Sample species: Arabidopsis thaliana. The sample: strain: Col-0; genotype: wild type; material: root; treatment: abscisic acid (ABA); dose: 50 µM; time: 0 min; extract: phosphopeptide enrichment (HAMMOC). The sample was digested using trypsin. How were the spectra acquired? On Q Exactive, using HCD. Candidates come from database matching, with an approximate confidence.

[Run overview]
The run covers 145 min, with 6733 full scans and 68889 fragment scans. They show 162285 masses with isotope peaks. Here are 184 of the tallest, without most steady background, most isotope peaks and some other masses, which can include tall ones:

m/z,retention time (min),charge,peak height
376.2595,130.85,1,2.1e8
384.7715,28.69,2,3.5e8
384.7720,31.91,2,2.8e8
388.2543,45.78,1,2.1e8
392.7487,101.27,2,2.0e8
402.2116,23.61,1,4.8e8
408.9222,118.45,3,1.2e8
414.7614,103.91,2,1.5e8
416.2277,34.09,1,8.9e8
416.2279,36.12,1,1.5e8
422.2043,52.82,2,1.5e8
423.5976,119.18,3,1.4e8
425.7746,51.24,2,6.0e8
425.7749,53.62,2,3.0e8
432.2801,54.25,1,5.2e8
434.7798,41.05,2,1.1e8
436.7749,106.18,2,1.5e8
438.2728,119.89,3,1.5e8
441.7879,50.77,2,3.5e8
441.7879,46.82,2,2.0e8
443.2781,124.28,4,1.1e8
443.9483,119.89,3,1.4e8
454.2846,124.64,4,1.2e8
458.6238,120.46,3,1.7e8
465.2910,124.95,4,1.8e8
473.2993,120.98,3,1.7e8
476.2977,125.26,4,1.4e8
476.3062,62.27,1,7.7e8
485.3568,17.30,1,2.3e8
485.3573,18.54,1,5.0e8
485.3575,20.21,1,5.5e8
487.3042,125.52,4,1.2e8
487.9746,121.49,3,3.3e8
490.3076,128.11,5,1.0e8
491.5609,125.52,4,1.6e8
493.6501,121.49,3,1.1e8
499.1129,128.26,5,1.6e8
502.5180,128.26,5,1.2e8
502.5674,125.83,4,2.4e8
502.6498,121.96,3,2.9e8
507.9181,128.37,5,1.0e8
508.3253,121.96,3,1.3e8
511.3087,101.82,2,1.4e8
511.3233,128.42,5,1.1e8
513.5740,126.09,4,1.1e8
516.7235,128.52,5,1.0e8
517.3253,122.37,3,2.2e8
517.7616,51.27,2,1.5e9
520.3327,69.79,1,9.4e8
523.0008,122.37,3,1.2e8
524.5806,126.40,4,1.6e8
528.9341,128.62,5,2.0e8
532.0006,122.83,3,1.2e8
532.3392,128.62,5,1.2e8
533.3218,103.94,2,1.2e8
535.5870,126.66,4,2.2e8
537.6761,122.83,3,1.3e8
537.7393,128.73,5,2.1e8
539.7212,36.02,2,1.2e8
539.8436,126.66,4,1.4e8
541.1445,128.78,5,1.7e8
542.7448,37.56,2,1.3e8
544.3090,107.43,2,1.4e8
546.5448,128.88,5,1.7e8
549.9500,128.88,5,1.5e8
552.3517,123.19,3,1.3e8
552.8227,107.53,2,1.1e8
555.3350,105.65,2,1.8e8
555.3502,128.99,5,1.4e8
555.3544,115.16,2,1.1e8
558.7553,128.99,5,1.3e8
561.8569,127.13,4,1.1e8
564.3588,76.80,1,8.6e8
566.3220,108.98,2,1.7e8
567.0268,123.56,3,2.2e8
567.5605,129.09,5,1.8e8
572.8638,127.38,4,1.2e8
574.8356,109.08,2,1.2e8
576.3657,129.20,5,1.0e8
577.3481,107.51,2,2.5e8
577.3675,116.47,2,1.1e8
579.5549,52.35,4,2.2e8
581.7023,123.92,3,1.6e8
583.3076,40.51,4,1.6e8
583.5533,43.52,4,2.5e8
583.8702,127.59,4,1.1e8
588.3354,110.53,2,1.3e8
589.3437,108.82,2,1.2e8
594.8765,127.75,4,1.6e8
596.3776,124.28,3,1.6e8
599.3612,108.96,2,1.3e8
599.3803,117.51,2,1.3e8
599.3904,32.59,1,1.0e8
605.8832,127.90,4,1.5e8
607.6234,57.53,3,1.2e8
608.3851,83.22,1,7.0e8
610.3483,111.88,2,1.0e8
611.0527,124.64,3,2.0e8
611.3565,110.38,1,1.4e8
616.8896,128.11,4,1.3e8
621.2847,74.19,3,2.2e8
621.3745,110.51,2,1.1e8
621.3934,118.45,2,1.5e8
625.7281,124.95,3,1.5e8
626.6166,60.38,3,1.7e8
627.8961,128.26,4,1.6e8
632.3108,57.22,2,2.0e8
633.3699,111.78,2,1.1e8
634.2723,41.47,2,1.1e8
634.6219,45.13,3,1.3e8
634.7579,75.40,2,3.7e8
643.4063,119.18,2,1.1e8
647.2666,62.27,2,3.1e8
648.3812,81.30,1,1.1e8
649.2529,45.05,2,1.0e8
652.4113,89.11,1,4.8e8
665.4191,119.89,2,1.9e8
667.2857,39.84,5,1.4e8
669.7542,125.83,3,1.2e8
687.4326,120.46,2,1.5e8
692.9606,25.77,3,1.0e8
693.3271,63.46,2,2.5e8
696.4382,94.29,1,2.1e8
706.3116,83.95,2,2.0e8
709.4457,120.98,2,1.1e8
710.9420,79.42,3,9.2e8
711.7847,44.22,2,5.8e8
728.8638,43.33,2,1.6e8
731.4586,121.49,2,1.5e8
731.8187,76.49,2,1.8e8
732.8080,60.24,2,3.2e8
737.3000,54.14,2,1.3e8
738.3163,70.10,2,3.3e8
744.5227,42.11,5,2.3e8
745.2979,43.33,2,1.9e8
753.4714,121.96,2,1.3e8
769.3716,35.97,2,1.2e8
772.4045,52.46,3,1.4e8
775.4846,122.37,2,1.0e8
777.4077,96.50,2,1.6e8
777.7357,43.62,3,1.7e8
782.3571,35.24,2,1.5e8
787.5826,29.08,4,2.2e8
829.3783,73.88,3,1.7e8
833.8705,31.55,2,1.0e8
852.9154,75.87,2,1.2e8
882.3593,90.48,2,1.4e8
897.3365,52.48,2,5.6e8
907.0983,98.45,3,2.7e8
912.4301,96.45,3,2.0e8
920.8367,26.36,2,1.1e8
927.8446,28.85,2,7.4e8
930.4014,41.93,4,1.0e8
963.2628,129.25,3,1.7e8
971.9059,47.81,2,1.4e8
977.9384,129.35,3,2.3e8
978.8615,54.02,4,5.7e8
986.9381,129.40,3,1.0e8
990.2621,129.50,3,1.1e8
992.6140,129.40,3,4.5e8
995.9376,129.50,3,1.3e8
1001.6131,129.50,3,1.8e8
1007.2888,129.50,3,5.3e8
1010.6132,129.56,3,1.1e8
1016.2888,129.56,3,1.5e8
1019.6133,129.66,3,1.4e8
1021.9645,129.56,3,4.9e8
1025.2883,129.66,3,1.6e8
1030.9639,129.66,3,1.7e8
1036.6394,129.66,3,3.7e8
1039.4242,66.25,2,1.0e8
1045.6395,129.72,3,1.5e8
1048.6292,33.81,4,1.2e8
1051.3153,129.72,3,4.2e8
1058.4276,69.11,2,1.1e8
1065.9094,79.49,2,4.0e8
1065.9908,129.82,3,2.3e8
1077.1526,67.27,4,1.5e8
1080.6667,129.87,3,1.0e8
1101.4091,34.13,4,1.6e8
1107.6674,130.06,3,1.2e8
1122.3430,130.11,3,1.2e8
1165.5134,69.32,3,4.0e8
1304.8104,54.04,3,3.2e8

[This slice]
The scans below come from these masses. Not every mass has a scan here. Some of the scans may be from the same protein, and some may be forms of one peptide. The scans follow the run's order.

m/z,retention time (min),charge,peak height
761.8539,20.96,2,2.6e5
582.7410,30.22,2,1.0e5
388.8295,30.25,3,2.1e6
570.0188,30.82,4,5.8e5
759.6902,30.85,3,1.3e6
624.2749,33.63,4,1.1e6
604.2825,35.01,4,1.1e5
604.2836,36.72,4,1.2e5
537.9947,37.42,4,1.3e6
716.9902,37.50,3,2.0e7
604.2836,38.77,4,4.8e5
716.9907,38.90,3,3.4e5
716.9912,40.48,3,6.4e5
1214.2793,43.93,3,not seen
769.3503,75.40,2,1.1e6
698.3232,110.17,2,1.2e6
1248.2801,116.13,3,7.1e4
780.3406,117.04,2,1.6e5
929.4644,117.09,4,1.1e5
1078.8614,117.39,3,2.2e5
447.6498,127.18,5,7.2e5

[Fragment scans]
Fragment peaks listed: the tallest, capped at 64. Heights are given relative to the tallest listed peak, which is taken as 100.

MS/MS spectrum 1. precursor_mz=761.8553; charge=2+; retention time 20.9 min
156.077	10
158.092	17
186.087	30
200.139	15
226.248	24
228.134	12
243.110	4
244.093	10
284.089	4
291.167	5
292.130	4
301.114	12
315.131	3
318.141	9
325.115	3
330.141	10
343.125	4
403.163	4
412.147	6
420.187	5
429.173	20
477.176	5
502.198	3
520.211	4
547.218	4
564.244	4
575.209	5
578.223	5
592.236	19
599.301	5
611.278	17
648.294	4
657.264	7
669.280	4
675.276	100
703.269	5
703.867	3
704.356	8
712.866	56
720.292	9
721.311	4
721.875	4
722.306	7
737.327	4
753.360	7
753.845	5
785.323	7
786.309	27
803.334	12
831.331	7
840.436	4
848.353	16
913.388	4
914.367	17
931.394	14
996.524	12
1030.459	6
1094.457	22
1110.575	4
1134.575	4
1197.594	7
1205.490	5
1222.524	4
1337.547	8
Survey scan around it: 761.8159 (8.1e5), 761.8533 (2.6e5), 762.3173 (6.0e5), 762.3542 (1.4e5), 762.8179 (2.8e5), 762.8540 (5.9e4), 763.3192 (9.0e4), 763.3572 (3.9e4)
Likeliest peptide: NLSNPSARPNT[+79.9663]GSK 0.60 / NLSNPSARPNTGS[+79.9663]K 0.20 / NLSNPS[+79.9663]ARPNTGSK 0.10
The peaks do not settle the modification site.
Annotated peaks, assuming the first: 200.139: a2; 228.134: b2; 291.167: y3; 599.301: y12-H3PO4(2+); 648.294: y12(2+); 712.866: precursor-H3PO4(2+); 840.436: b8; 996.524: y10-H3PO4; 1110.575: y11-H3PO4; 1134.575: b11-H3PO4; 1197.594: y12-H3PO4

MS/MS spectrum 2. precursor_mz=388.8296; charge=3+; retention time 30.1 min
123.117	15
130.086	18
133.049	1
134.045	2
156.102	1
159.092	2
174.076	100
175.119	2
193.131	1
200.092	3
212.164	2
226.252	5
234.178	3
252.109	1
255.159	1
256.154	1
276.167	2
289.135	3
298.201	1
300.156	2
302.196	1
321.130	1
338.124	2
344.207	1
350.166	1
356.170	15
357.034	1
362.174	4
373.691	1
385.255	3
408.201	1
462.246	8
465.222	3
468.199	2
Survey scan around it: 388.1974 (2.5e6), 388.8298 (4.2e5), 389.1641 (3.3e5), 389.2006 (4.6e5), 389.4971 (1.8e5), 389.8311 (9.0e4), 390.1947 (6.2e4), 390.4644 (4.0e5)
Likeliest peptide: HNS[+79.9663]FHWTR 0.99
Annotated peaks: 159.092: Imm-W; 175.119: y1; 252.109: b2; 276.167: y2; 300.156: y4(2+); 321.130: b3-H3PO4; 356.170: precursor-H3PO4(3+); 373.691: y5(2+); 408.201: y6-H3PO4(2+); 462.246: y3; 465.222: y7-H3PO4(2+); 468.199: b4-H3PO4

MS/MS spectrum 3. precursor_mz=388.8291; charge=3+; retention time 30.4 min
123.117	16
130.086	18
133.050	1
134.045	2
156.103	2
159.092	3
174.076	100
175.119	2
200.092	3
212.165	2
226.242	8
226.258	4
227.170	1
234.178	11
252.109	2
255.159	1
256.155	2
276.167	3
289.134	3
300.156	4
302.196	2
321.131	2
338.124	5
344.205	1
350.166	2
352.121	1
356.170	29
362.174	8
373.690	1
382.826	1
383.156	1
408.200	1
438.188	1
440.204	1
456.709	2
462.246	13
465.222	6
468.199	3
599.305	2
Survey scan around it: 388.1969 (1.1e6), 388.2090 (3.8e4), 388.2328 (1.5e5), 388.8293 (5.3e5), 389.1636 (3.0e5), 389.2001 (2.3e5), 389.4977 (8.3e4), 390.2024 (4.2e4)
The same precursor as scan 2 and at about the same time. The peaks in common include that scan's b2, y1, y2, y3, y4(2+) and y5(2+).
Likeliest peptide: HNS[+79.9663]FHWTR 0.99
Annotated peaks: 159.092: Imm-W; 175.119: y1; 252.109: b2; 276.167: y2; 300.156: y4(2+); 321.131: b3-H3PO4; 352.121: b5(2+); 356.170: precursor-H3PO4(3+); 373.690: y5(2+); 382.826: precursor-H2O(3+); 383.156: precursor-NH3(3+); 408.200: y6-H3PO4(2+); 462.246: y3; 465.222: y7-H3PO4(2+); 468.199: b4-H3PO4; 599.305: y4

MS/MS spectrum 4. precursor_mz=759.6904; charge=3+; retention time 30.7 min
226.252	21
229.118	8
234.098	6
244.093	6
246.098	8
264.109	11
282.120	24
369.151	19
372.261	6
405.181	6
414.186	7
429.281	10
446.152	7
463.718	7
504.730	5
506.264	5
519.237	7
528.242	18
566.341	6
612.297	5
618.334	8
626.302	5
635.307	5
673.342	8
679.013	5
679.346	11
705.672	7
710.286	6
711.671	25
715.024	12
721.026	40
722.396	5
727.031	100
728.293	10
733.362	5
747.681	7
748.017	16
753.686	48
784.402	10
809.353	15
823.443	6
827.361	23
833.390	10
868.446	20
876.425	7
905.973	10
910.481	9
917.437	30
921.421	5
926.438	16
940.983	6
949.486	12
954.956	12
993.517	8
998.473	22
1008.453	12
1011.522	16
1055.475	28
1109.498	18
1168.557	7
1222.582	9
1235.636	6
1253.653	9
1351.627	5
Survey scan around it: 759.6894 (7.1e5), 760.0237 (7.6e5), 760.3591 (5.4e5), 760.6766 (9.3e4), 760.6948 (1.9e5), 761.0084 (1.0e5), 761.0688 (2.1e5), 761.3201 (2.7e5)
Likeliest peptide: GSHSGTGGSVVELTSTSS[+79.9663]HGPKK 0.55 / GSHSGTGGSVVELTSTS[+79.9663]SHGPKK 0.40
The peaks do not settle the modification site.
Annotated peaks, assuming the first: 229.118: int. VE; 282.120: b3; 369.151: b4; 372.261: y3; 405.181: b10-H2O(2+); 414.186: b10(2+); 429.281: y4; 463.718: b11(2+); 504.730: y9(2+); 506.264: y10-H3PO4(2+); 519.237: b12-H2O(2+); 528.242: b12(2+); 566.341: y5; 626.302: b14-H2O(2+); 635.307: b14(2+); 710.286: b9-H2O; 711.671: y21(3+); 722.396: y7-H3PO4; 727.031: precursor-H3PO4(3+); 728.293: b9; 753.686: precursor-H2O(3+); 809.353: b10-H2O; 823.443: y8-H3PO4; 827.361: b10; 905.973: y19-H3PO4(2+); 910.481: y9-H3PO4; 917.437: y18-H2O(2+); 921.421: y8; 926.438: b11; 949.486: y20-H3PO4(2+); 954.956: y19(2+); 998.473: y20(2+); 1008.453: y9; 1011.522: y10-H3PO4; 1055.475: b12; 1109.498: y10; 1168.557: b13; 1222.582: y11; 1253.653: y12-H3PO4; 1351.627: y12

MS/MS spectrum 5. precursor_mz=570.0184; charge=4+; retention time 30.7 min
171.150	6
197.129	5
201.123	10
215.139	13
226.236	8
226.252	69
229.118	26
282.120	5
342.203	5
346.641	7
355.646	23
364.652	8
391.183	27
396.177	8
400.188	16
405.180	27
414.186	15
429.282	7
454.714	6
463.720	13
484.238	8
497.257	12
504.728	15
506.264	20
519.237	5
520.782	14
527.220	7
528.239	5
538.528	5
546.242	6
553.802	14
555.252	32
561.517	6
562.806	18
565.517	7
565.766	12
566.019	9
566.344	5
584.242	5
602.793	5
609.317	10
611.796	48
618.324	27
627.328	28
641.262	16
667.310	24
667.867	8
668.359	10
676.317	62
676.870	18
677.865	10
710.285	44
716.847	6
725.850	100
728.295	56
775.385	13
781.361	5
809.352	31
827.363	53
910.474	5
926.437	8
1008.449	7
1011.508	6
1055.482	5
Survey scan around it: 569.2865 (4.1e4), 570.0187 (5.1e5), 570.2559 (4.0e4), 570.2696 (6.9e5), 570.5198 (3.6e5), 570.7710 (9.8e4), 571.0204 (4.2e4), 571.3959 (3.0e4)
Likeliest peptide: GSHSGTGGSVVELTSTS[+79.9663]SHGPKK 0.35 / GSHSGTGGSVVELTSTSS[+79.9663]HGPKK 0.30 / GSHSGTGGSVVELTS[+79.9663]TSSHGPKK 0.20 / GSHSGTGGSVVELTST[+79.9663]SSHGPKK 0.15
The peaks do not settle the modification site.
Annotated peaks, assuming the first: 197.129: int. LT-H2O; 201.123: int. VE-CO; 215.139: int. LT; 229.118: int. VE; 282.120: b3; 342.203: int. VEL; 355.646: b9-H2O(2+); 364.652: b9(2+); 405.180: b10-H2O(2+); 414.186: b10(2+); 429.282: y4; 454.714: b11-H2O(2+); 463.720: b11(2+); 484.238: y13(3+); 504.728: y9(2+); 506.264: y10-H3PO4(2+); 519.237: b12-H2O(2+); 527.220: b6; 528.239: b12(2+); 546.242: y10-H2O(2+); 555.252: y10(2+); 562.806: y11-H3PO4(2+); 565.517: precursor-H2O(4+); 565.766: precursor-NH3(4+); 566.019: precursor-NH3(4+) 13C; 566.344: y5; 584.242: b7; 602.793: y11-H2O(2+); 611.796: y11(2+); 627.328: y12-H3PO4(2+); 641.262: b8; 667.310: y12-H2O(2+); 676.317: y12(2+); 710.285: b9-H2O; 716.847: y13-H2O(2+); 725.850: y13(2+); 728.295: b9; 775.385: y14(2+); 809.352: b10-H2O; 827.363: b10; 910.474: y9-H3PO4; 926.437: b11; 1008.449: y9; 1055.482: b12

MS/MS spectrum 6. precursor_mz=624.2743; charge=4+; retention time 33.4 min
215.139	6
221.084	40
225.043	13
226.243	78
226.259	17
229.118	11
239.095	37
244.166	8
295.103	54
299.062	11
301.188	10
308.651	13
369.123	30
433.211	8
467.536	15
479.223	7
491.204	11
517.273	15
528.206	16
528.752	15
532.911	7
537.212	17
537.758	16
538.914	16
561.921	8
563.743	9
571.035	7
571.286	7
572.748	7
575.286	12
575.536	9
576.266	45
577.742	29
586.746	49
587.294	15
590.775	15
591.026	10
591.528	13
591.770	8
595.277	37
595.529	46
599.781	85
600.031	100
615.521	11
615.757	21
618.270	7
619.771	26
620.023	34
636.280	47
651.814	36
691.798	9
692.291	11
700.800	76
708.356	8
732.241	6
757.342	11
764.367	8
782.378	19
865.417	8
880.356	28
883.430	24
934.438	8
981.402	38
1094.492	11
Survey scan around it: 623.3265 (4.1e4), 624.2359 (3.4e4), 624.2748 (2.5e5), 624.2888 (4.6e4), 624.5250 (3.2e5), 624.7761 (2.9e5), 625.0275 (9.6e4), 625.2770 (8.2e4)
Likeliest peptide: HKGSHS[+79.9663]GTGGSVVELTSTSS[+79.9663]HGPK 0.20 / HKGSHS[+79.9663]GTGGSVVELTSTS[+79.9663]SHGPK 0.20 / HKGS[+79.9663]HSGTGGSVVELTSTSS[+79.9663]HGPK 0.15 / HKGS[+79.9663]HSGTGGSVVELTSTS[+79.9663]SHGPK 0.15
The peaks do not settle the modification site.
Annotated peaks, assuming the first: 215.139: int. LT; 229.118: int. VE; 244.166: y2; 301.188: y3; 308.651: b6-H3PO4(2+); 467.536: b14(3+); 491.204: y9(2+); 528.206: b11-H2O(2+); 537.212: b11(2+); 537.758: b12-H3PO4(2+); 538.914: b16(3+); 577.742: b12-H2O(2+); 586.746: b12(2+); 587.294: b13-H3PO4(2+); 599.781: precursor-H3PO4(4+); 600.031: precursor-H3PO4(4+) 13C; 619.771: precursor-H2O(4+); 620.023: precursor-NH3(4+); 636.280: b13(2+); 651.814: b14-H3PO4(2+); 691.798: b14-H2O(2+); 692.291: b14-NH3(2+); 700.800: b14(2+); 708.356: b15-H3PO4(2+); 757.342: b15(2+); 782.378: y8-H3PO4; 880.356: y8; 883.430: y9-H3PO4; 981.402: y9; 1094.492: y10

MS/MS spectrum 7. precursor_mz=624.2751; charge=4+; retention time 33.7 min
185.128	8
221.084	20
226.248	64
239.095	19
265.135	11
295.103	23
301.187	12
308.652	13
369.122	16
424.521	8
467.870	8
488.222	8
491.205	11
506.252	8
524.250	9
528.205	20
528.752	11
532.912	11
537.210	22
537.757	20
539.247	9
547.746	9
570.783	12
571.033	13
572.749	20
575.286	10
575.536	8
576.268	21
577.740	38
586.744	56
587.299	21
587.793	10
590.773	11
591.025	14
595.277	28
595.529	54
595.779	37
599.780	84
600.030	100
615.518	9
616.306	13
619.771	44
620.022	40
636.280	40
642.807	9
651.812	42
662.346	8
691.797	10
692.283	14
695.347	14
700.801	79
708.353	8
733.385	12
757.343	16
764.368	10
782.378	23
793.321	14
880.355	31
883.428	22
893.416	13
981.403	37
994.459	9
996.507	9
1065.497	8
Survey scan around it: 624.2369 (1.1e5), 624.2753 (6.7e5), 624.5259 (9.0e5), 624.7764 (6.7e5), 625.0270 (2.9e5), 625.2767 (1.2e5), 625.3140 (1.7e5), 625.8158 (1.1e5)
Likeliest peptide: HKGS[+79.9663]HSGTGGSVVELTSTSS[+79.9663]HGPK 0.30 / HKGS[+79.9663]HSGTGGSVVELTSTS[+79.9663]SHGPK 0.30 / HKGSHS[+79.9663]GTGGSVVELTSTSS[+79.9663]HGPK 0.10 / HKGSHS[+79.9663]GTGGSVVELTSTS[+79.9663]SHGPK 0.10
The peaks do not settle the modification site.
Annotated peaks, assuming the first: 265.135: b5-H3PO4(2+); 301.187: y3; 308.652: b6-H3PO4(2+); 424.521: b13(3+); 488.222: b11-H3PO4(2+); 491.205: y9(2+); 528.205: b11-H2O(2+); 537.210: b11(2+); 537.757: b12-H3PO4(2+); 547.746: y10(2+); 577.740: b12-H2O(2+); 586.744: b12(2+); 599.780: precursor-H3PO4(4+); 600.030: precursor-H3PO4(4+) 13C; 619.771: precursor-H2O(4+); 620.022: precursor-NH3(4+); 636.280: b13(2+); 651.812: b14-H3PO4(2+); 662.346: y13-H3PO4(2+); 691.797: b14-H2O(2+); 695.347: y7-H3PO4; 700.801: b14(2+); 708.353: b15-H3PO4(2+); 757.343: b15(2+); 782.378: y8-H3PO4; 793.321: y7; 880.355: y8; 883.428: y9-H3PO4; 981.403: y9; 996.507: y10-H3PO4

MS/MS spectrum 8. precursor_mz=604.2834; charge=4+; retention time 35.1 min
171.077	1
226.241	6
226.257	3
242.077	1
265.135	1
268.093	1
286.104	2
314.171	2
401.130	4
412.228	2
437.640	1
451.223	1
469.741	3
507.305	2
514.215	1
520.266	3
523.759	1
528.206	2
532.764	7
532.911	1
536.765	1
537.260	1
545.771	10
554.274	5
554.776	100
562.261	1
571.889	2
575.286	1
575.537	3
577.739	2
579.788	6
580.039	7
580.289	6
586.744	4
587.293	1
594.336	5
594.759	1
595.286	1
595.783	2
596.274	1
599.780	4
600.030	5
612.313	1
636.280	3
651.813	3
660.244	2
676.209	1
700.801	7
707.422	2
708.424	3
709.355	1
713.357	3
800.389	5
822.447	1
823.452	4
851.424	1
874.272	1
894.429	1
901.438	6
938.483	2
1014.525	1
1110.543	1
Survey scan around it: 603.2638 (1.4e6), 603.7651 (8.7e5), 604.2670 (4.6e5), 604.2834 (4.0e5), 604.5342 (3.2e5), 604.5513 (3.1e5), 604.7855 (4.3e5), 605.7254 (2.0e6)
Likeliest peptide: HKGS[+79.9663]HSGTGGSVVELTSTSSHGPK 0.60 / HKGSHS[+79.9663]GTGGSVVELTSTSSHGPK 0.10 / HKGSHSGTGGS[+79.9663]VVELTSTSSHGPK 0.10 / HKGSHSGT[+79.9663]GGSVVELTSTSSHGPK 0.05
The peaks do not settle the modification site.
Annotated peaks, assuming the first: 265.135: b5-H3PO4(2+); 451.223: y9(2+); 528.206: b11-H2O(2+); 577.739: b12-H2O(2+); 579.788: precursor-H3PO4(4+); 580.039: precursor-H3PO4(4+) 13C; 580.289: precursor-H3PO4(4+) 13C2; 586.744: b12(2+); 587.293: b13-H3PO4(2+); 595.286: y6-NH3; 599.780: precursor-H2O(4+); 600.030: precursor-NH3(4+); 612.313: y6; 636.280: b13(2+); 651.813: b14-H3PO4(2+); 700.801: b14(2+); 713.357: y7; 800.389: y8; 901.438: y9; 1014.525: y10

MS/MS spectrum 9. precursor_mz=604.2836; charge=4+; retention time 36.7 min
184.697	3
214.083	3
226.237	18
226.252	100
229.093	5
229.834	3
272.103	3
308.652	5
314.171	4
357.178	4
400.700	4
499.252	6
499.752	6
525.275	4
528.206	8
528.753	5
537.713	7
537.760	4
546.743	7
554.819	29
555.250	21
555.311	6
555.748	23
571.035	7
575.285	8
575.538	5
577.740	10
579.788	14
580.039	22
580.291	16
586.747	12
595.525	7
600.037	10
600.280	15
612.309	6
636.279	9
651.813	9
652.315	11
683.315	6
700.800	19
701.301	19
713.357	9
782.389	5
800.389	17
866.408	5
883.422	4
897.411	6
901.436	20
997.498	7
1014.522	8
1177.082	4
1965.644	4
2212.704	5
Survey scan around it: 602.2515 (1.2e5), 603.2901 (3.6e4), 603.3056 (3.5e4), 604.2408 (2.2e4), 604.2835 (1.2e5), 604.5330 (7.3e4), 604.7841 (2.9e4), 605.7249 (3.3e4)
Likeliest peptide: HKGSHS[+79.9663]GTGGSVVELTSTSSHGPK 0.40 / HKGS[+79.9663]HSGTGGSVVELTSTSSHGPK 0.40
The peaks do not settle the modification site.
Annotated peaks, assuming the first: 308.652: b6-H3PO4(2+); 400.700: y8(2+); 499.252: y10-NH3(2+); 499.752: y10-NH3(2+) 13C; 525.275: y5; 528.206: b11-H2O(2+); 537.760: b12-H3PO4(2+); 577.740: b12-H2O(2+); 579.788: precursor-H3PO4(4+); 580.039: precursor-H3PO4(4+) 13C; 580.291: precursor-H3PO4(4+) 13C2; 586.747: b12(2+); 612.309: y6; 636.279: b13(2+); 651.813: b14-H3PO4(2+); 652.315: b14-H3PO4(2+) 13C; 700.800: b14(2+); 701.301: b14(2+) 13C; 713.357: y7; 800.389: y8; 883.422: y9-H2O; 901.436: y9; 997.498: y10-NH3; 1014.522: y10

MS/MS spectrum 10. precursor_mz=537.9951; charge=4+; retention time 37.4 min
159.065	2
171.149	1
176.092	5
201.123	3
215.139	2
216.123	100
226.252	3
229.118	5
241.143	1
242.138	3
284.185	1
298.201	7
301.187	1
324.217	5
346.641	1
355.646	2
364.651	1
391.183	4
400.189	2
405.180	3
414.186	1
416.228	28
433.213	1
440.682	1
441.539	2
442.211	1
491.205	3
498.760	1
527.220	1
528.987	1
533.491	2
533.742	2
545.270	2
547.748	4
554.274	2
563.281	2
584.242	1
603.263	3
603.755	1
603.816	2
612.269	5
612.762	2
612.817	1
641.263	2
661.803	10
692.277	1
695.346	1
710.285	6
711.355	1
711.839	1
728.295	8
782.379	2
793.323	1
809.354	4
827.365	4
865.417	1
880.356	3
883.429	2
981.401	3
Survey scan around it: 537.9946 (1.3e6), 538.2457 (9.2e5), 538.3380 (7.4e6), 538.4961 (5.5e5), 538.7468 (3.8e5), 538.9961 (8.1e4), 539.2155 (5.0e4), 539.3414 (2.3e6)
Likeliest peptide: GSHSGTGGSVVELTSTS[+79.9663]SHGPK 0.60 / GSHSGTGGSVVELTSTSS[+79.9663]HGPK 0.40
The peaks do not settle the modification site.
Annotated peaks, assuming the first: 301.187: y3; 346.641: y6(2+); 355.646: b9-H2O(2+); 364.651: b9(2+); 405.180: b10-H2O(2+); 414.186: b10(2+); 440.682: y8(2+); 441.539: y12(3+); 491.205: y9(2+); 498.760: y10-H3PO4(2+); 527.220: b6; 533.491: precursor-H2O(4+); 533.742: precursor-NH3(4+); 547.748: y10(2+); 563.281: y11-H3PO4(2+); 584.242: b7; 603.263: y11-H2O(2+); 603.755: y11-NH3(2+); 612.269: y11(2+); 612.817: y12-H3PO4(2+); 641.263: b8; 661.803: y12(2+); 692.277: y6; 695.346: y7-H3PO4; 710.285: b9-H2O; 728.295: b9; 782.379: y8-H3PO4; 793.323: y7; 809.354: b10-H2O; 827.365: b10; 880.356: y8; 883.429: y9-H3PO4; 981.401: y9

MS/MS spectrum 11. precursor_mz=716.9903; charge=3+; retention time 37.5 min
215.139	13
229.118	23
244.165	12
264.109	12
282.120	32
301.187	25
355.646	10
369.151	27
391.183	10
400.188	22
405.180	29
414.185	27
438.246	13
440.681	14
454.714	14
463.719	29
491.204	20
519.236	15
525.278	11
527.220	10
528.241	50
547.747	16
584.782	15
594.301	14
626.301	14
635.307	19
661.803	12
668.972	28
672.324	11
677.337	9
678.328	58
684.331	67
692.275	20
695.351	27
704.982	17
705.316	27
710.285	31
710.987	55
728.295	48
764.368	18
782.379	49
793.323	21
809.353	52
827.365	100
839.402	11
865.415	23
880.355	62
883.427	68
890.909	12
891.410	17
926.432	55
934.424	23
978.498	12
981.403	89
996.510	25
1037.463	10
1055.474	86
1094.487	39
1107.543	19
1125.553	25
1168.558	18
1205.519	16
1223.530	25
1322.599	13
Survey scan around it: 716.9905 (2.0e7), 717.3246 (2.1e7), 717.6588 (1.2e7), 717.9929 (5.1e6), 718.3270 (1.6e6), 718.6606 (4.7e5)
Likeliest peptide: GSHSGTGGSVVELTSTS[+79.9663]SHGPK 0.85 / GSHSGTGGSVVELTSTSS[+79.9663]HGPK 0.10
The peaks do not settle the modification site.
Annotated peaks, assuming the first: 215.139: int. LT; 229.118: int. VE; 244.165: y2; 282.120: b3; 301.187: y3; 355.646: b9-H2O(2+); 369.151: b4; 405.180: b10-H2O(2+); 414.185: b10(2+); 438.246: y4; 440.681: y8(2+); 454.714: b11-H2O(2+); 463.719: b11(2+); 491.204: y9(2+); 519.236: b12-H2O(2+); 525.278: y5; 527.220: b6; 528.241: b12(2+); 547.747: y10(2+); 584.782: b13(2+); 594.301: y6-H3PO4; 626.301: b14-H2O(2+); 635.307: b14(2+); 661.803: y12(2+); 668.972: y20(3+); 684.331: precursor-H3PO4(3+); 692.275: y6; 695.351: y7-H3PO4; 710.285: b9-H2O; 710.987: precursor-H2O(3+); 728.295: b9; 782.379: y8-H3PO4; 793.323: y7; 809.353: b10-H2O; 827.365: b10; 880.355: y8; 883.427: y9-H3PO4; 890.909: y18(2+); 891.410: y18(2+) 13C; 926.432: b11; 934.424: y19(2+); 981.403: y9; 996.510: y10-H3PO4; 1037.463: b12-H2O; 1055.474: b12; 1094.487: y10; 1125.553: y11-H3PO4; 1168.558: b13; 1205.519: y11-H2O; 1223.530: y11; 1322.599: y12

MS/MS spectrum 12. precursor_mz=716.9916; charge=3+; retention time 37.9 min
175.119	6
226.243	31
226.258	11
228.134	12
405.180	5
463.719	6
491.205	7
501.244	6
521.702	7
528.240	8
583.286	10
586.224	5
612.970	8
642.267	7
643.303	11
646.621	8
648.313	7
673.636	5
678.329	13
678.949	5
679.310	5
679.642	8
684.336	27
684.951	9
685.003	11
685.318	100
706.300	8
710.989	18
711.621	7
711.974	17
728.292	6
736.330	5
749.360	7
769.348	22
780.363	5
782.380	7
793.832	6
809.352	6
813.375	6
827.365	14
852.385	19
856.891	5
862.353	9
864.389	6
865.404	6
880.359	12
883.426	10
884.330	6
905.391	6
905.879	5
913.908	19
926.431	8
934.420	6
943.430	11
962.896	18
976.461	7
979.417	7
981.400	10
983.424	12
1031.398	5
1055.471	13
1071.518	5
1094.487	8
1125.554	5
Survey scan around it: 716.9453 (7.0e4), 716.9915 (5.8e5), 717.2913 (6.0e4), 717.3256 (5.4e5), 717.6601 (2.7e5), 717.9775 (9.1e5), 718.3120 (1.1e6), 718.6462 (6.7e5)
Likeliest peptide: GSHSGTGGSVVELTSTSS[+79.9663]HGPK 0.35 / GSHSGTGGSVVELTSTS[+79.9663]SHGPK 0.35 / GSHSGTGGSVVELTS[+79.9663]TSSHGPK 0.10 / GSHSGTGGSVVELTST[+79.9663]SSHGPK 0.05
The peaks do not settle the modification site.
Annotated peaks, assuming the first: 405.180: b10-H2O(2+); 463.719: b11(2+); 491.205: y9(2+); 528.240: b12(2+); 684.336: precursor-H3PO4(3+); 710.989: precursor-H2O(3+); 728.292: b9; 782.380: y8-H3PO4; 809.352: b10-H2O; 827.365: b10; 862.353: y8-H2O; 880.359: y8; 883.426: y9-H3PO4; 926.431: b11; 934.420: y19(2+); 981.400: y9; 1055.471: b12; 1094.487: y10; 1125.554: y11-H3PO4

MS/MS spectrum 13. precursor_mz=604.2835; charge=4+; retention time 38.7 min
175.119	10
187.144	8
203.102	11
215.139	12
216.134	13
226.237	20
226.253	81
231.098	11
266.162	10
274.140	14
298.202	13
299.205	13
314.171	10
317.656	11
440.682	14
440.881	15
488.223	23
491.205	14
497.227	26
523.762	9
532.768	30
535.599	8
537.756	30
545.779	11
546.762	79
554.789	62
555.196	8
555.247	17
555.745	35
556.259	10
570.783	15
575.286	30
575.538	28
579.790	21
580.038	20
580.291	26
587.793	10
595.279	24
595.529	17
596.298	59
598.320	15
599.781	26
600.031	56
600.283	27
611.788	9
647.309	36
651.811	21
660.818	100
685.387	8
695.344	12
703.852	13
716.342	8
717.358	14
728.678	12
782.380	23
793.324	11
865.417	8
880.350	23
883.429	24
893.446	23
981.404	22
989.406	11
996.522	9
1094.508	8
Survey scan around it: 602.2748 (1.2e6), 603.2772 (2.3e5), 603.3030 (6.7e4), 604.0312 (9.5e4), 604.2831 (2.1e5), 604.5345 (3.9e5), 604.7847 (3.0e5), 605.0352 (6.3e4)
Relative to scan 11, the neutral mass is about 265.16 Da heavier. The peaks in common include that scan's y7, y8, y8(2+), y9 and y9(2+). Moved by the same mass, divided by the ion's charge: scan 11's b10(2+) to 546.762 (b12(2+) here), b11(2+) to 596.298 (b13(2+) here), b12(2+) to 660.818 (b14(2+) here), b13(2+) to 717.358 (b15(2+) here).
Likeliest peptide: HKGSHSGTGGSVVELTSTSS[+79.9663]HGPK 0.50 / HKGSHSGTGGSVVELTSTS[+79.9663]SHGPK 0.30 / HKGSHSGTGGSVVELTST[+79.9663]SSHGPK 0.05
The peaks do not settle the modification site.
Annotated peaks, assuming the first: 187.144: int. LT-CO; 215.139: int. LT; 266.162: b2; 274.140: b5(2+); 317.656: b6(2+); 440.682: y8(2+); 440.881: b14(3+); 488.223: b11-H2O(2+); 491.205: y9(2+); 497.227: b11(2+); 537.756: b12-H2O(2+); 546.762: b12(2+); 579.790: precursor-H3PO4(4+); 580.038: precursor-H3PO4(4+) 13C; 580.291: precursor-H3PO4(4+) 13C2; 596.298: b13(2+); 599.781: precursor-H2O(4+); 600.031: precursor-NH3(4+); 600.283: precursor-NH3(4+) 13C; 651.811: b14-H2O(2+); 660.818: b14(2+); 695.344: y7-H3PO4; 717.358: b15(2+); 782.380: y8-H3PO4; 793.324: y7; 880.350: y8; 883.429: y9-H3PO4; 981.404: y9

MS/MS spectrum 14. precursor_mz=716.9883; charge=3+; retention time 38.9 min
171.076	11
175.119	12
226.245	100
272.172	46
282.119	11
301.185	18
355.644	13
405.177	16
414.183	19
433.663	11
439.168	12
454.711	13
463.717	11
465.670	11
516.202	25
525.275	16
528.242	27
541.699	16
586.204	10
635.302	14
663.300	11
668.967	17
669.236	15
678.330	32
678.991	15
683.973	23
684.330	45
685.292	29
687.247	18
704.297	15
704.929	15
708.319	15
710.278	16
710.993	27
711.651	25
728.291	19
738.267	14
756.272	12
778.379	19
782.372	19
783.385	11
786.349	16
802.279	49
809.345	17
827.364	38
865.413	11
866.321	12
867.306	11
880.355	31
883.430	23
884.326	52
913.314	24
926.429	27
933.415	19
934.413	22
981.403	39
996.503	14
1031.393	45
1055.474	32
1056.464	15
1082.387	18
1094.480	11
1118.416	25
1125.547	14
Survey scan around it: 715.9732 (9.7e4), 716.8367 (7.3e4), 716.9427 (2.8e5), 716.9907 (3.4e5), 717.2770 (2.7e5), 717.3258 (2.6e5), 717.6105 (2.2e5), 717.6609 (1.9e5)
The same precursor as scan 11. The peaks in common include that scan's b14(2+), y3, y5, y8, y9, y10, y19(2+) and y20(3+).
Likeliest peptide: GSHSGTGGSVVELTSTS[+79.9663]SHGPK 0.65 / GSHSGTGGSVVELTST[+79.9663]SSHGPK 0.10 / GSHSGTGGSVVELTS[+79.9663]TSSHGPK 0.05 / GSHSGTGGSVVELTSTSS[+79.9663]HGPK 0.05
The peaks do not settle the modification site.
Annotated peaks, assuming the first: 282.119: b3; 301.185: y3; 355.644: b9-H2O(2+); 405.177: b10-H2O(2+); 414.183: b10(2+); 454.711: b11-H2O(2+); 463.717: b11(2+); 525.275: y5; 528.242: b12(2+); 635.302: b14(2+); 668.967: y20(3+); 684.330: precursor-H3PO4(3+); 710.278: b9-H2O; 710.993: precursor-H2O(3+); 728.291: b9; 782.372: y8-H3PO4; 809.345: b10-H2O; 827.364: b10; 880.355: y8; 883.430: y9-H3PO4; 926.429: b11; 934.413: y19(2+); 981.403: y9; 996.503: y10-H3PO4; 1055.474: b12; 1094.480: y10; 1125.547: y11-H3PO4

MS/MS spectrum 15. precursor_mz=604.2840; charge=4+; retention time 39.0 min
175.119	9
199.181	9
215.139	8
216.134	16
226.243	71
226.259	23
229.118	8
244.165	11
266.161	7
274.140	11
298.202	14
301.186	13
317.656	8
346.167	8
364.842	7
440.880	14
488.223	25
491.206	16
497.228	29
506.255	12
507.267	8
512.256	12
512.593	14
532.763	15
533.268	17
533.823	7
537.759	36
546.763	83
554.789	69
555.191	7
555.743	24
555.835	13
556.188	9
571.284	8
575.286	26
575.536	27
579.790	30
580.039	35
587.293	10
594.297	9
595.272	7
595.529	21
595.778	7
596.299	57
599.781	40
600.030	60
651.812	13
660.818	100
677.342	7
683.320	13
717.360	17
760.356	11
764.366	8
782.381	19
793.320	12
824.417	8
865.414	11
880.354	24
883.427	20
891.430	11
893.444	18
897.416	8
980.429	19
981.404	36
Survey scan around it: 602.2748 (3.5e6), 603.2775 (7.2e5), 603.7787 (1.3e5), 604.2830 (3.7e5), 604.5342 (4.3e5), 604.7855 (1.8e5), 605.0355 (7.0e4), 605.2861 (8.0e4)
Relative to scan 11, the neutral mass is about 265.16 Da heavier. The peaks in common include that scan's y2, y3, y7, y8, y9 and y9(2+). Shifted by that mass, divided by the ion's charge: that scan's b10(2+) to 546.763 (b12(2+) here), b11(2+) to 596.299 (b13(2+) here), b12(2+) to 660.818 (b14(2+) here), b13(2+) to 717.360 (b15(2+) here).
Likeliest peptide: HKGSHSGTGGSVVELTSTSS[+79.9663]HGPK 0.75 / HKGSHSGTGGSVVELTSTS[+79.9663]SHGPK 0.20
The peaks do not settle the modification site.
Annotated peaks, assuming the first: 215.139: int. LT; 229.118: int. VE; 244.165: y2; 266.161: b2; 274.140: b5(2+); 301.186: y3; 317.656: b6(2+); 346.167: b7(2+); 364.842: b12(3+); 440.880: b14(3+); 488.223: b11-H2O(2+); 491.206: y9(2+); 497.228: b11(2+); 507.267: y5-H3PO4; 512.256: b16(3+); 512.593: b16(3+) 13C; 537.759: b12-H2O(2+); 546.763: b12(2+); 579.790: precursor-H3PO4(4+); 580.039: precursor-H3PO4(4+) 13C; 587.293: b13-H2O(2+); 594.297: y6-H3PO4; 596.299: b13(2+); 599.781: precursor-H2O(4+); 600.030: precursor-NH3(4+); 651.812: b14-H2O(2+); 660.818: b14(2+); 717.360: b15(2+); 782.381: y8-H3PO4; 793.320: y7; 880.354: y8; 883.427: y9-H3PO4; 980.429: b20-NH3(2+); 981.404: y9

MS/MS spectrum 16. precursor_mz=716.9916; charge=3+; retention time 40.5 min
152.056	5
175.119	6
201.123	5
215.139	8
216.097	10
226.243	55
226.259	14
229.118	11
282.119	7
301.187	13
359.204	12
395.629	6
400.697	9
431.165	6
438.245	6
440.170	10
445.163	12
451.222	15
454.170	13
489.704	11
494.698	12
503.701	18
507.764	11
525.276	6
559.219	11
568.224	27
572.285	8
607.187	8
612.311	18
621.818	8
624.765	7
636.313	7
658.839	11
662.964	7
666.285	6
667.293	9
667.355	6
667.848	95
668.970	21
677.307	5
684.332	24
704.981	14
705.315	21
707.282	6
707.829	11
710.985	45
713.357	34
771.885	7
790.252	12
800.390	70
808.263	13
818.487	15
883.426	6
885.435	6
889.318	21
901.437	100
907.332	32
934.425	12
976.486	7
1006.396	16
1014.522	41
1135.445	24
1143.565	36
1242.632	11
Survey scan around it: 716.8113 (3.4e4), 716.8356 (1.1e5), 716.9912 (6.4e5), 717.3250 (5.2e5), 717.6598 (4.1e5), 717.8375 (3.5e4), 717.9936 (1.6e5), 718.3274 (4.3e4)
The same precursor as scan 11, but 3 min later. A modification may sit on another residue here, which would move the fragments between the two sites. Shared peaks include scan 11's b3, y3, y4, y5, y19(2+) and y20(3+).
Likeliest peptide: GSHS[+79.9663]GTGGSVVELTSTSSHGPK 0.90 / GSHSGT[+79.9663]GGSVVELTSTSSHGPK 0.10
The peaks do not settle the modification site.
Annotated peaks, assuming the first: 201.123: int. VE-CO; 215.139: int. LT; 216.097: int. GTG; 229.118: int. VE; 282.119: b3; 301.187: y3; 395.629: b9-H2O(2+); 400.697: y8(2+); 438.245: y4; 445.163: b10-H2O(2+); 451.222: y9(2+); 454.170: b10(2+); 494.698: b11-H2O(2+); 503.701: b11(2+); 507.764: y10(2+); 525.276: y5; 559.219: b12-H2O(2+); 568.224: b12(2+); 572.285: y11(2+); 607.187: b6; 612.311: y6; 621.818: y12(2+); 624.765: b13(2+); 666.285: b14-H2O(2+); 668.970: y20(3+); 684.332: precursor-H3PO4(3+); 710.985: precursor-H2O(3+); 713.357: y7; 771.885: y16(2+); 790.252: b9-H2O; 800.390: y8; 808.263: b9; 883.426: y9-H2O; 885.435: y19-H3PO4(2+); 889.318: b10-H2O; 901.437: y9; 907.332: b10; 934.425: y19(2+); 1006.396: b11; 1014.522: y10; 1135.445: b12; 1143.565: y11; 1242.632: y12

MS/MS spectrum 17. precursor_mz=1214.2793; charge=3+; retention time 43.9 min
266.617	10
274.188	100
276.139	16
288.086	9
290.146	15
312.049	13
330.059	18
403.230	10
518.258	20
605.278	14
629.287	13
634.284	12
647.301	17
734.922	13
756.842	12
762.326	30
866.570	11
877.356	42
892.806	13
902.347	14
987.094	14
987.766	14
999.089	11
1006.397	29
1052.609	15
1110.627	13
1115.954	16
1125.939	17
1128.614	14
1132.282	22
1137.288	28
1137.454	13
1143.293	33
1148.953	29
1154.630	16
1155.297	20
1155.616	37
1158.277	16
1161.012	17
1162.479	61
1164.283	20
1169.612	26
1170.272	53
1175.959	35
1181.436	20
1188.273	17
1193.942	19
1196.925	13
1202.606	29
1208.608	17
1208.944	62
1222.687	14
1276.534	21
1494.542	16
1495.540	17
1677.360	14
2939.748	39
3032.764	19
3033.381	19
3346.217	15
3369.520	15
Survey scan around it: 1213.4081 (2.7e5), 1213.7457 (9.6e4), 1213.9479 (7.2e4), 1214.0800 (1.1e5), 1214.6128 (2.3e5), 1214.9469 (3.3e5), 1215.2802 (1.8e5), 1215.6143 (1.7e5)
Likeliest peptide: no reliable match

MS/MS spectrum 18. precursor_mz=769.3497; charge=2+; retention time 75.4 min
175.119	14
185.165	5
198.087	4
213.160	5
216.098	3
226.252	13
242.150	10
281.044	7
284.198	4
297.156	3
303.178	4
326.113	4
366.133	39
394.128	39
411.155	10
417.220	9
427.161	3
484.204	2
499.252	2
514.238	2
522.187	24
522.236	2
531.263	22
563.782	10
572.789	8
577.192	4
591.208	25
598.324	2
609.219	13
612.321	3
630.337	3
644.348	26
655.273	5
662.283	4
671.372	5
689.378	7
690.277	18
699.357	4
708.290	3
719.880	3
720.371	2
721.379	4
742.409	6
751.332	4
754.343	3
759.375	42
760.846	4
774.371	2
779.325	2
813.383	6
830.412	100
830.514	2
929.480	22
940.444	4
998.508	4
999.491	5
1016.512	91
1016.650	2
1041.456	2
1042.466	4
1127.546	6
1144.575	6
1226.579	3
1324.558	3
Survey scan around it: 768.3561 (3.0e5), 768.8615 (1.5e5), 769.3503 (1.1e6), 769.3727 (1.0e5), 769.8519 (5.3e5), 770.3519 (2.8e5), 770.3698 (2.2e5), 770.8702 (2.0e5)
Likeliest peptide: C[+47.9847]ELQSVADLNNQR 0.85
Annotated peaks: 175.119: y1; 198.087: int. QS-H2O; 216.098: int. QS; 242.150: int. LQ; 281.044: b2; 303.178: y2; 366.133: a3; 394.128: b3; 417.220: y3; 514.238: y4-NH3; 522.187: b4; 531.263: y4; 563.782: y10-H2O(2+); 572.789: y10(2+); 591.208: b5-H2O; 609.219: b5; 644.348: y5; 690.277: b6-H2O; 708.290: b6; 751.332: a7; 759.375: y6; 779.325: b7; 813.383: y7-NH3; 830.412: y7; 929.480: y8; 998.508: y9-H2O; 999.491: y9-NH3; 1016.512: y9; 1127.546: y10-NH3; 1144.575: y10

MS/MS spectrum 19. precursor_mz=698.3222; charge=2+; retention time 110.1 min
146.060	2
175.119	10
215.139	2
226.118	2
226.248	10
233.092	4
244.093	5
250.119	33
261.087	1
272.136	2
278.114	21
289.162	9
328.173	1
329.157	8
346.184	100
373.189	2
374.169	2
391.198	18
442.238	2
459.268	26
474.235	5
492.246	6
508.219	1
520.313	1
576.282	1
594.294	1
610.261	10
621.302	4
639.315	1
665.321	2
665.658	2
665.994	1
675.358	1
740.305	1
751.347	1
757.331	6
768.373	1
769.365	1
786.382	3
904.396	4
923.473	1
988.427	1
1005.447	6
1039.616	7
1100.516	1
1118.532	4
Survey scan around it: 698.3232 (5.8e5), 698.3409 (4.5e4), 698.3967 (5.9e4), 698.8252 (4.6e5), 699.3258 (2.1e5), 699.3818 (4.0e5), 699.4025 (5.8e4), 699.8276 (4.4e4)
Likeliest peptide: NYLTFFC[+47.9847]LGNR 0.90
Annotated peaks: 175.119: y1; 215.139: int. LT; 250.119: a2; 261.087: b2-NH3; 272.136: y2-NH3; 278.114: b2; 289.162: y2; 328.173: y3-H2O; 329.157: y3-NH3; 346.184: y3; 373.189: b3-H2O; 374.169: b3-NH3; 391.198: b3; 442.238: y4-NH3; 459.268: y4; 474.235: b4-H2O; 492.246: b4; 610.261: y5; 621.302: b5-H2O; 639.315: b5; 740.305: y6-NH3; 757.331: y6; 768.373: b6-H2O; 786.382: b6; 904.396: y7; 988.427: y8-NH3; 1005.447: y8; 1100.516: y9-H2O; 1118.532: y9

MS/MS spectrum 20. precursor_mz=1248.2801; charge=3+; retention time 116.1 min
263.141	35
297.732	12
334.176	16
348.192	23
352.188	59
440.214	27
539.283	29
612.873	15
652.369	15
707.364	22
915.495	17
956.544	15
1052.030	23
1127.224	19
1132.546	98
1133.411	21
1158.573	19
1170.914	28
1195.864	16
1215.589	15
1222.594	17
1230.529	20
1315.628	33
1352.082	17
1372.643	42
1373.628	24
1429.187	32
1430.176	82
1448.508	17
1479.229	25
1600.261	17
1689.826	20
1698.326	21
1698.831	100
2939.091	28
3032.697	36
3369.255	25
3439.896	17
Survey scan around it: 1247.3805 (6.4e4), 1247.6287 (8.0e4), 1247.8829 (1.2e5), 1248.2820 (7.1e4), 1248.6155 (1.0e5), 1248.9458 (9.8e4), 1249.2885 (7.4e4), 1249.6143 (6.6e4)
Likeliest peptide: AYIPVDQVINGEEVDQW[+31.9898]VEILDNDRNPIQGGSK 0.35
Annotated peaks: 348.192: b3; 440.214: int. PVDQ; 539.283: int. PVDQV; 652.369: int. PVDQVI; 707.364: y13(2+); 956.544: y9; 1132.546: y30(3+); 1222.594: y21(2+); 1315.628: y23(2+); 1372.643: y24(2+); 1429.187: y25(2+); 1600.261: y28(2+); 1689.826: b29-NH3(2+); 1698.326: b29(2+)

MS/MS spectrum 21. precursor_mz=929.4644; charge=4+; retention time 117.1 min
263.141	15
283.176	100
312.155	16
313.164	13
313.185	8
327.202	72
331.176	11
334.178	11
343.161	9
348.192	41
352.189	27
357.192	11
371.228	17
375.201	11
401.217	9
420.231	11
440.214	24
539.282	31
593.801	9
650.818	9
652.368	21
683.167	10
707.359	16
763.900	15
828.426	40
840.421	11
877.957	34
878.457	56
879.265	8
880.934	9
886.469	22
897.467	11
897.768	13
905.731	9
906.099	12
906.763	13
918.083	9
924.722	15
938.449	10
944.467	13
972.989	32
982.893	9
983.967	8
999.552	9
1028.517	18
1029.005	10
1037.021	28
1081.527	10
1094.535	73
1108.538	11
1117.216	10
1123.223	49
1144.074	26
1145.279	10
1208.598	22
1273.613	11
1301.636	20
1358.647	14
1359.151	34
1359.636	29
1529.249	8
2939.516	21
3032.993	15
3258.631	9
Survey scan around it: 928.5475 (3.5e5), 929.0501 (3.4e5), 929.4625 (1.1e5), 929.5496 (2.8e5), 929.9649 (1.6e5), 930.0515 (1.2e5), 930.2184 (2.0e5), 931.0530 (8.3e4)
Likeliest peptide: AYIPVDQVINGEEVDQW[+3.9949]VEILDNDRNPIQGGSK 0.40
Annotated peaks: 312.155: int. PVD; 327.202: int. VIN; 343.161: int. VDQ; 348.192: b3; 440.214: int. PVDQ; 539.282: int. PVDQV; 650.818: y12(2+); 652.368: int. PVDQVI; 707.359: y13(2+); 763.900: y14(2+); 828.426: y15(2+); 877.957: y16(2+); 878.457: y16(2+) 13C; 886.469: b8; 906.099: y24(3+); 972.989: y17(2+); 999.552: b9; 1028.517: y18-NH3(2+); 1037.021: y18(2+); 1094.535: y19(2+); 1123.223: y30(3+); 1144.074: y20(2+); 1208.598: y21(2+); 1301.636: y23(2+); 1358.647: y24(2+); 1359.151: y24(2+) 13C

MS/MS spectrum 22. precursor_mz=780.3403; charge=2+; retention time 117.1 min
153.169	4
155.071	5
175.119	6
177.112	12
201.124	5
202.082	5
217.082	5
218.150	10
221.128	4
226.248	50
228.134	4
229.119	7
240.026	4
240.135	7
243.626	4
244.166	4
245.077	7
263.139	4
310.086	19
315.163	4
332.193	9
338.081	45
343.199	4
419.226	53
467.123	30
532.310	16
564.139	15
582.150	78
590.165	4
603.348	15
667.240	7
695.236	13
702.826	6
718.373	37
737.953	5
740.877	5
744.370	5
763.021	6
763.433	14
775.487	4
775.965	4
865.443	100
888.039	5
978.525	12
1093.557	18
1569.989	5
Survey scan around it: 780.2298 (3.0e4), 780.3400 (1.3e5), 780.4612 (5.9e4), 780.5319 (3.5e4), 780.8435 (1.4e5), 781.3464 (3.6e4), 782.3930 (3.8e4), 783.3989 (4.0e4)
Likeliest peptide: C[+47.9847]WEDIFDAISNAK 0.85
Annotated peaks: 201.124: y2-NH3; 202.082: int. SN; 217.082: int. ED-CO; 218.150: y2; 229.119: int. DI; 245.077: int. ED; 310.086: a2; 315.163: y3-NH3; 332.193: y3; 338.081: b2; 419.226: y4; 467.123: b3; 532.310: y5; 564.139: b4-H2O; 582.150: b4; 603.348: y6; 667.240: a5; 695.236: b5; 718.373: y7; 865.443: y8; 978.525: y9; 1093.557: y10

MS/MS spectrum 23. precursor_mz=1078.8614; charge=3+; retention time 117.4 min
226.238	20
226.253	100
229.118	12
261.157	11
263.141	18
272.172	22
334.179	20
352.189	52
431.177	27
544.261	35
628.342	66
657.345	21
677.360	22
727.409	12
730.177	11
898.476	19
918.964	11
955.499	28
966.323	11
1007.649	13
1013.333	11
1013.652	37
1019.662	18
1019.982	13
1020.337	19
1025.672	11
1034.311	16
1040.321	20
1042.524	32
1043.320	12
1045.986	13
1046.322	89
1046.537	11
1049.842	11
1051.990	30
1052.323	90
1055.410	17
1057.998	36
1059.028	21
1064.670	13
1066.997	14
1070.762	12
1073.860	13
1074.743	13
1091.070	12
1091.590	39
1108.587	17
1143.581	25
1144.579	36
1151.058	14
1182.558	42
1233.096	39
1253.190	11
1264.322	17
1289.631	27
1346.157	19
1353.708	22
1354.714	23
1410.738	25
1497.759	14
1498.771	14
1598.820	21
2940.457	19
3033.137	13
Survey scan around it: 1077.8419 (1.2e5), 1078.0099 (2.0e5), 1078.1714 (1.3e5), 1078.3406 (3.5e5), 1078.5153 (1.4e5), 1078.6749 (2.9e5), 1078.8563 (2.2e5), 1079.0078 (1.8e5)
Likeliest peptide: DLSDIIITPSPVM[+15.9949]FQEDHDVW[+3.9949]NVQLFR 0.30
Annotated peaks: 229.118: b2; 431.177: b4; 544.261: b5; 657.345: b6; 1182.558: y19(2+); 1289.631: y21(2+); 1346.157: y22(2+)

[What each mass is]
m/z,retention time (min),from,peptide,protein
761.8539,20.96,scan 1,NLSNPSARPNT[+79.9663]GSK (site uncertain),TIF3D1
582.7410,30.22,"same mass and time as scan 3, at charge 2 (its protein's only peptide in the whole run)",HNS[+79.9663]FHWTR,Protein MIZU-KUSSEI 1 (A0A178ULZ5) (rests on one peptide)
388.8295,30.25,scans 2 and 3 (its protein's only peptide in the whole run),HNS[+79.9663]FHWTR,Protein MIZU-KUSSEI 1 (A0A178ULZ5) (rests on one peptide)
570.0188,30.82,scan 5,GSHSGTGGSVVELTSTS[+79.9663]SHGPKK (site uncertain),ABCG34
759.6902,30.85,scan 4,GSHSGTGGSVVELTSTSS[+79.9663]HGPKK (site uncertain),ABCG34
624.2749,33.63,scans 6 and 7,HKGS[+79.9663]HSGTGGSVVELTSTSS[+79.9663]HGPK (site uncertain),ABCG34
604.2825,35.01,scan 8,HKGS[+79.9663]HSGTGGSVVELTSTSSHGPK (site uncertain),ABCG34
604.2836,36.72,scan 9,HKGSHS[+79.9663]GTGGSVVELTSTSSHGPK (only a guess),"ABCG34, if the peptide is right"
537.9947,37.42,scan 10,GSHSGTGGSVVELTSTS[+79.9663]SHGPK (site uncertain),ABCG34
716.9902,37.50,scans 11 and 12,GSHSGTGGSVVELTSTS[+79.9663]SHGPK (site uncertain),ABCG34
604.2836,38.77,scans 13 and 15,HKGSHSGTGGSVVELTSTSS[+79.9663]HGPK (site uncertain),ABCG34
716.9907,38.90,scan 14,GSHSGTGGSVVELTSTS[+79.9663]SHGPK (site uncertain),ABCG34
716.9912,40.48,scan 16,GSHS[+79.9663]GTGGSVVELTSTSSHGPK (site uncertain),ABCG34
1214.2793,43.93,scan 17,unknown,-
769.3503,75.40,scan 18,C[+47.9847]ELQSVADLNNQR,TIF3D1
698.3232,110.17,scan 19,NYLTFFC[+47.9847]LGNR,PLDALPHA1
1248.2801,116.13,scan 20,AYIPVDQVINGEEVDQW[+31.9898]VEILDNDRNPIQGGSK (only a guess),"PLDALPHA1, if the peptide is right"
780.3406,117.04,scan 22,C[+47.9847]WEDIFDAISNAK,PLDALPHA1
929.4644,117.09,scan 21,AYIPVDQVINGEEVDQW[+3.9949]VEILDNDRNPIQGGSK (only a guess),"PLDALPHA1, if the peptide is right"
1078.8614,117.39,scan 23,DLSDIIITPSPVM[+15.9949]FQEDHDVW[+3.9949]NVQLFR (only a guess),"PLDALPHA1, if the peptide is right"
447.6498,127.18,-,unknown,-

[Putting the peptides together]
- Scans 1 and 18: 2 peptides of Eukaryotic translation initiation factor 3 subunit D (TIF3D1, P56820). These scans cover residues 64-77 and 396-408 of its 591 residues.
- Scans 4, 5, 7, 8, 10, 11, 12, 13, 14, 15 and 16: 3 peptides of ABC transporter G family member 34 (ABCG34, Q7PC87). These scans cover residues 817-841 of its 1453 residues. Scans 6 and 9 may belong here too.
- Scans 19 and 22: 2 peptides of Phospholipase D alpha 1 (PLDALPHA1, Q38882). These scans cover residues 211-223 and 617-627 of its 810 residues. Scans 20, 21 and 23 may belong here too.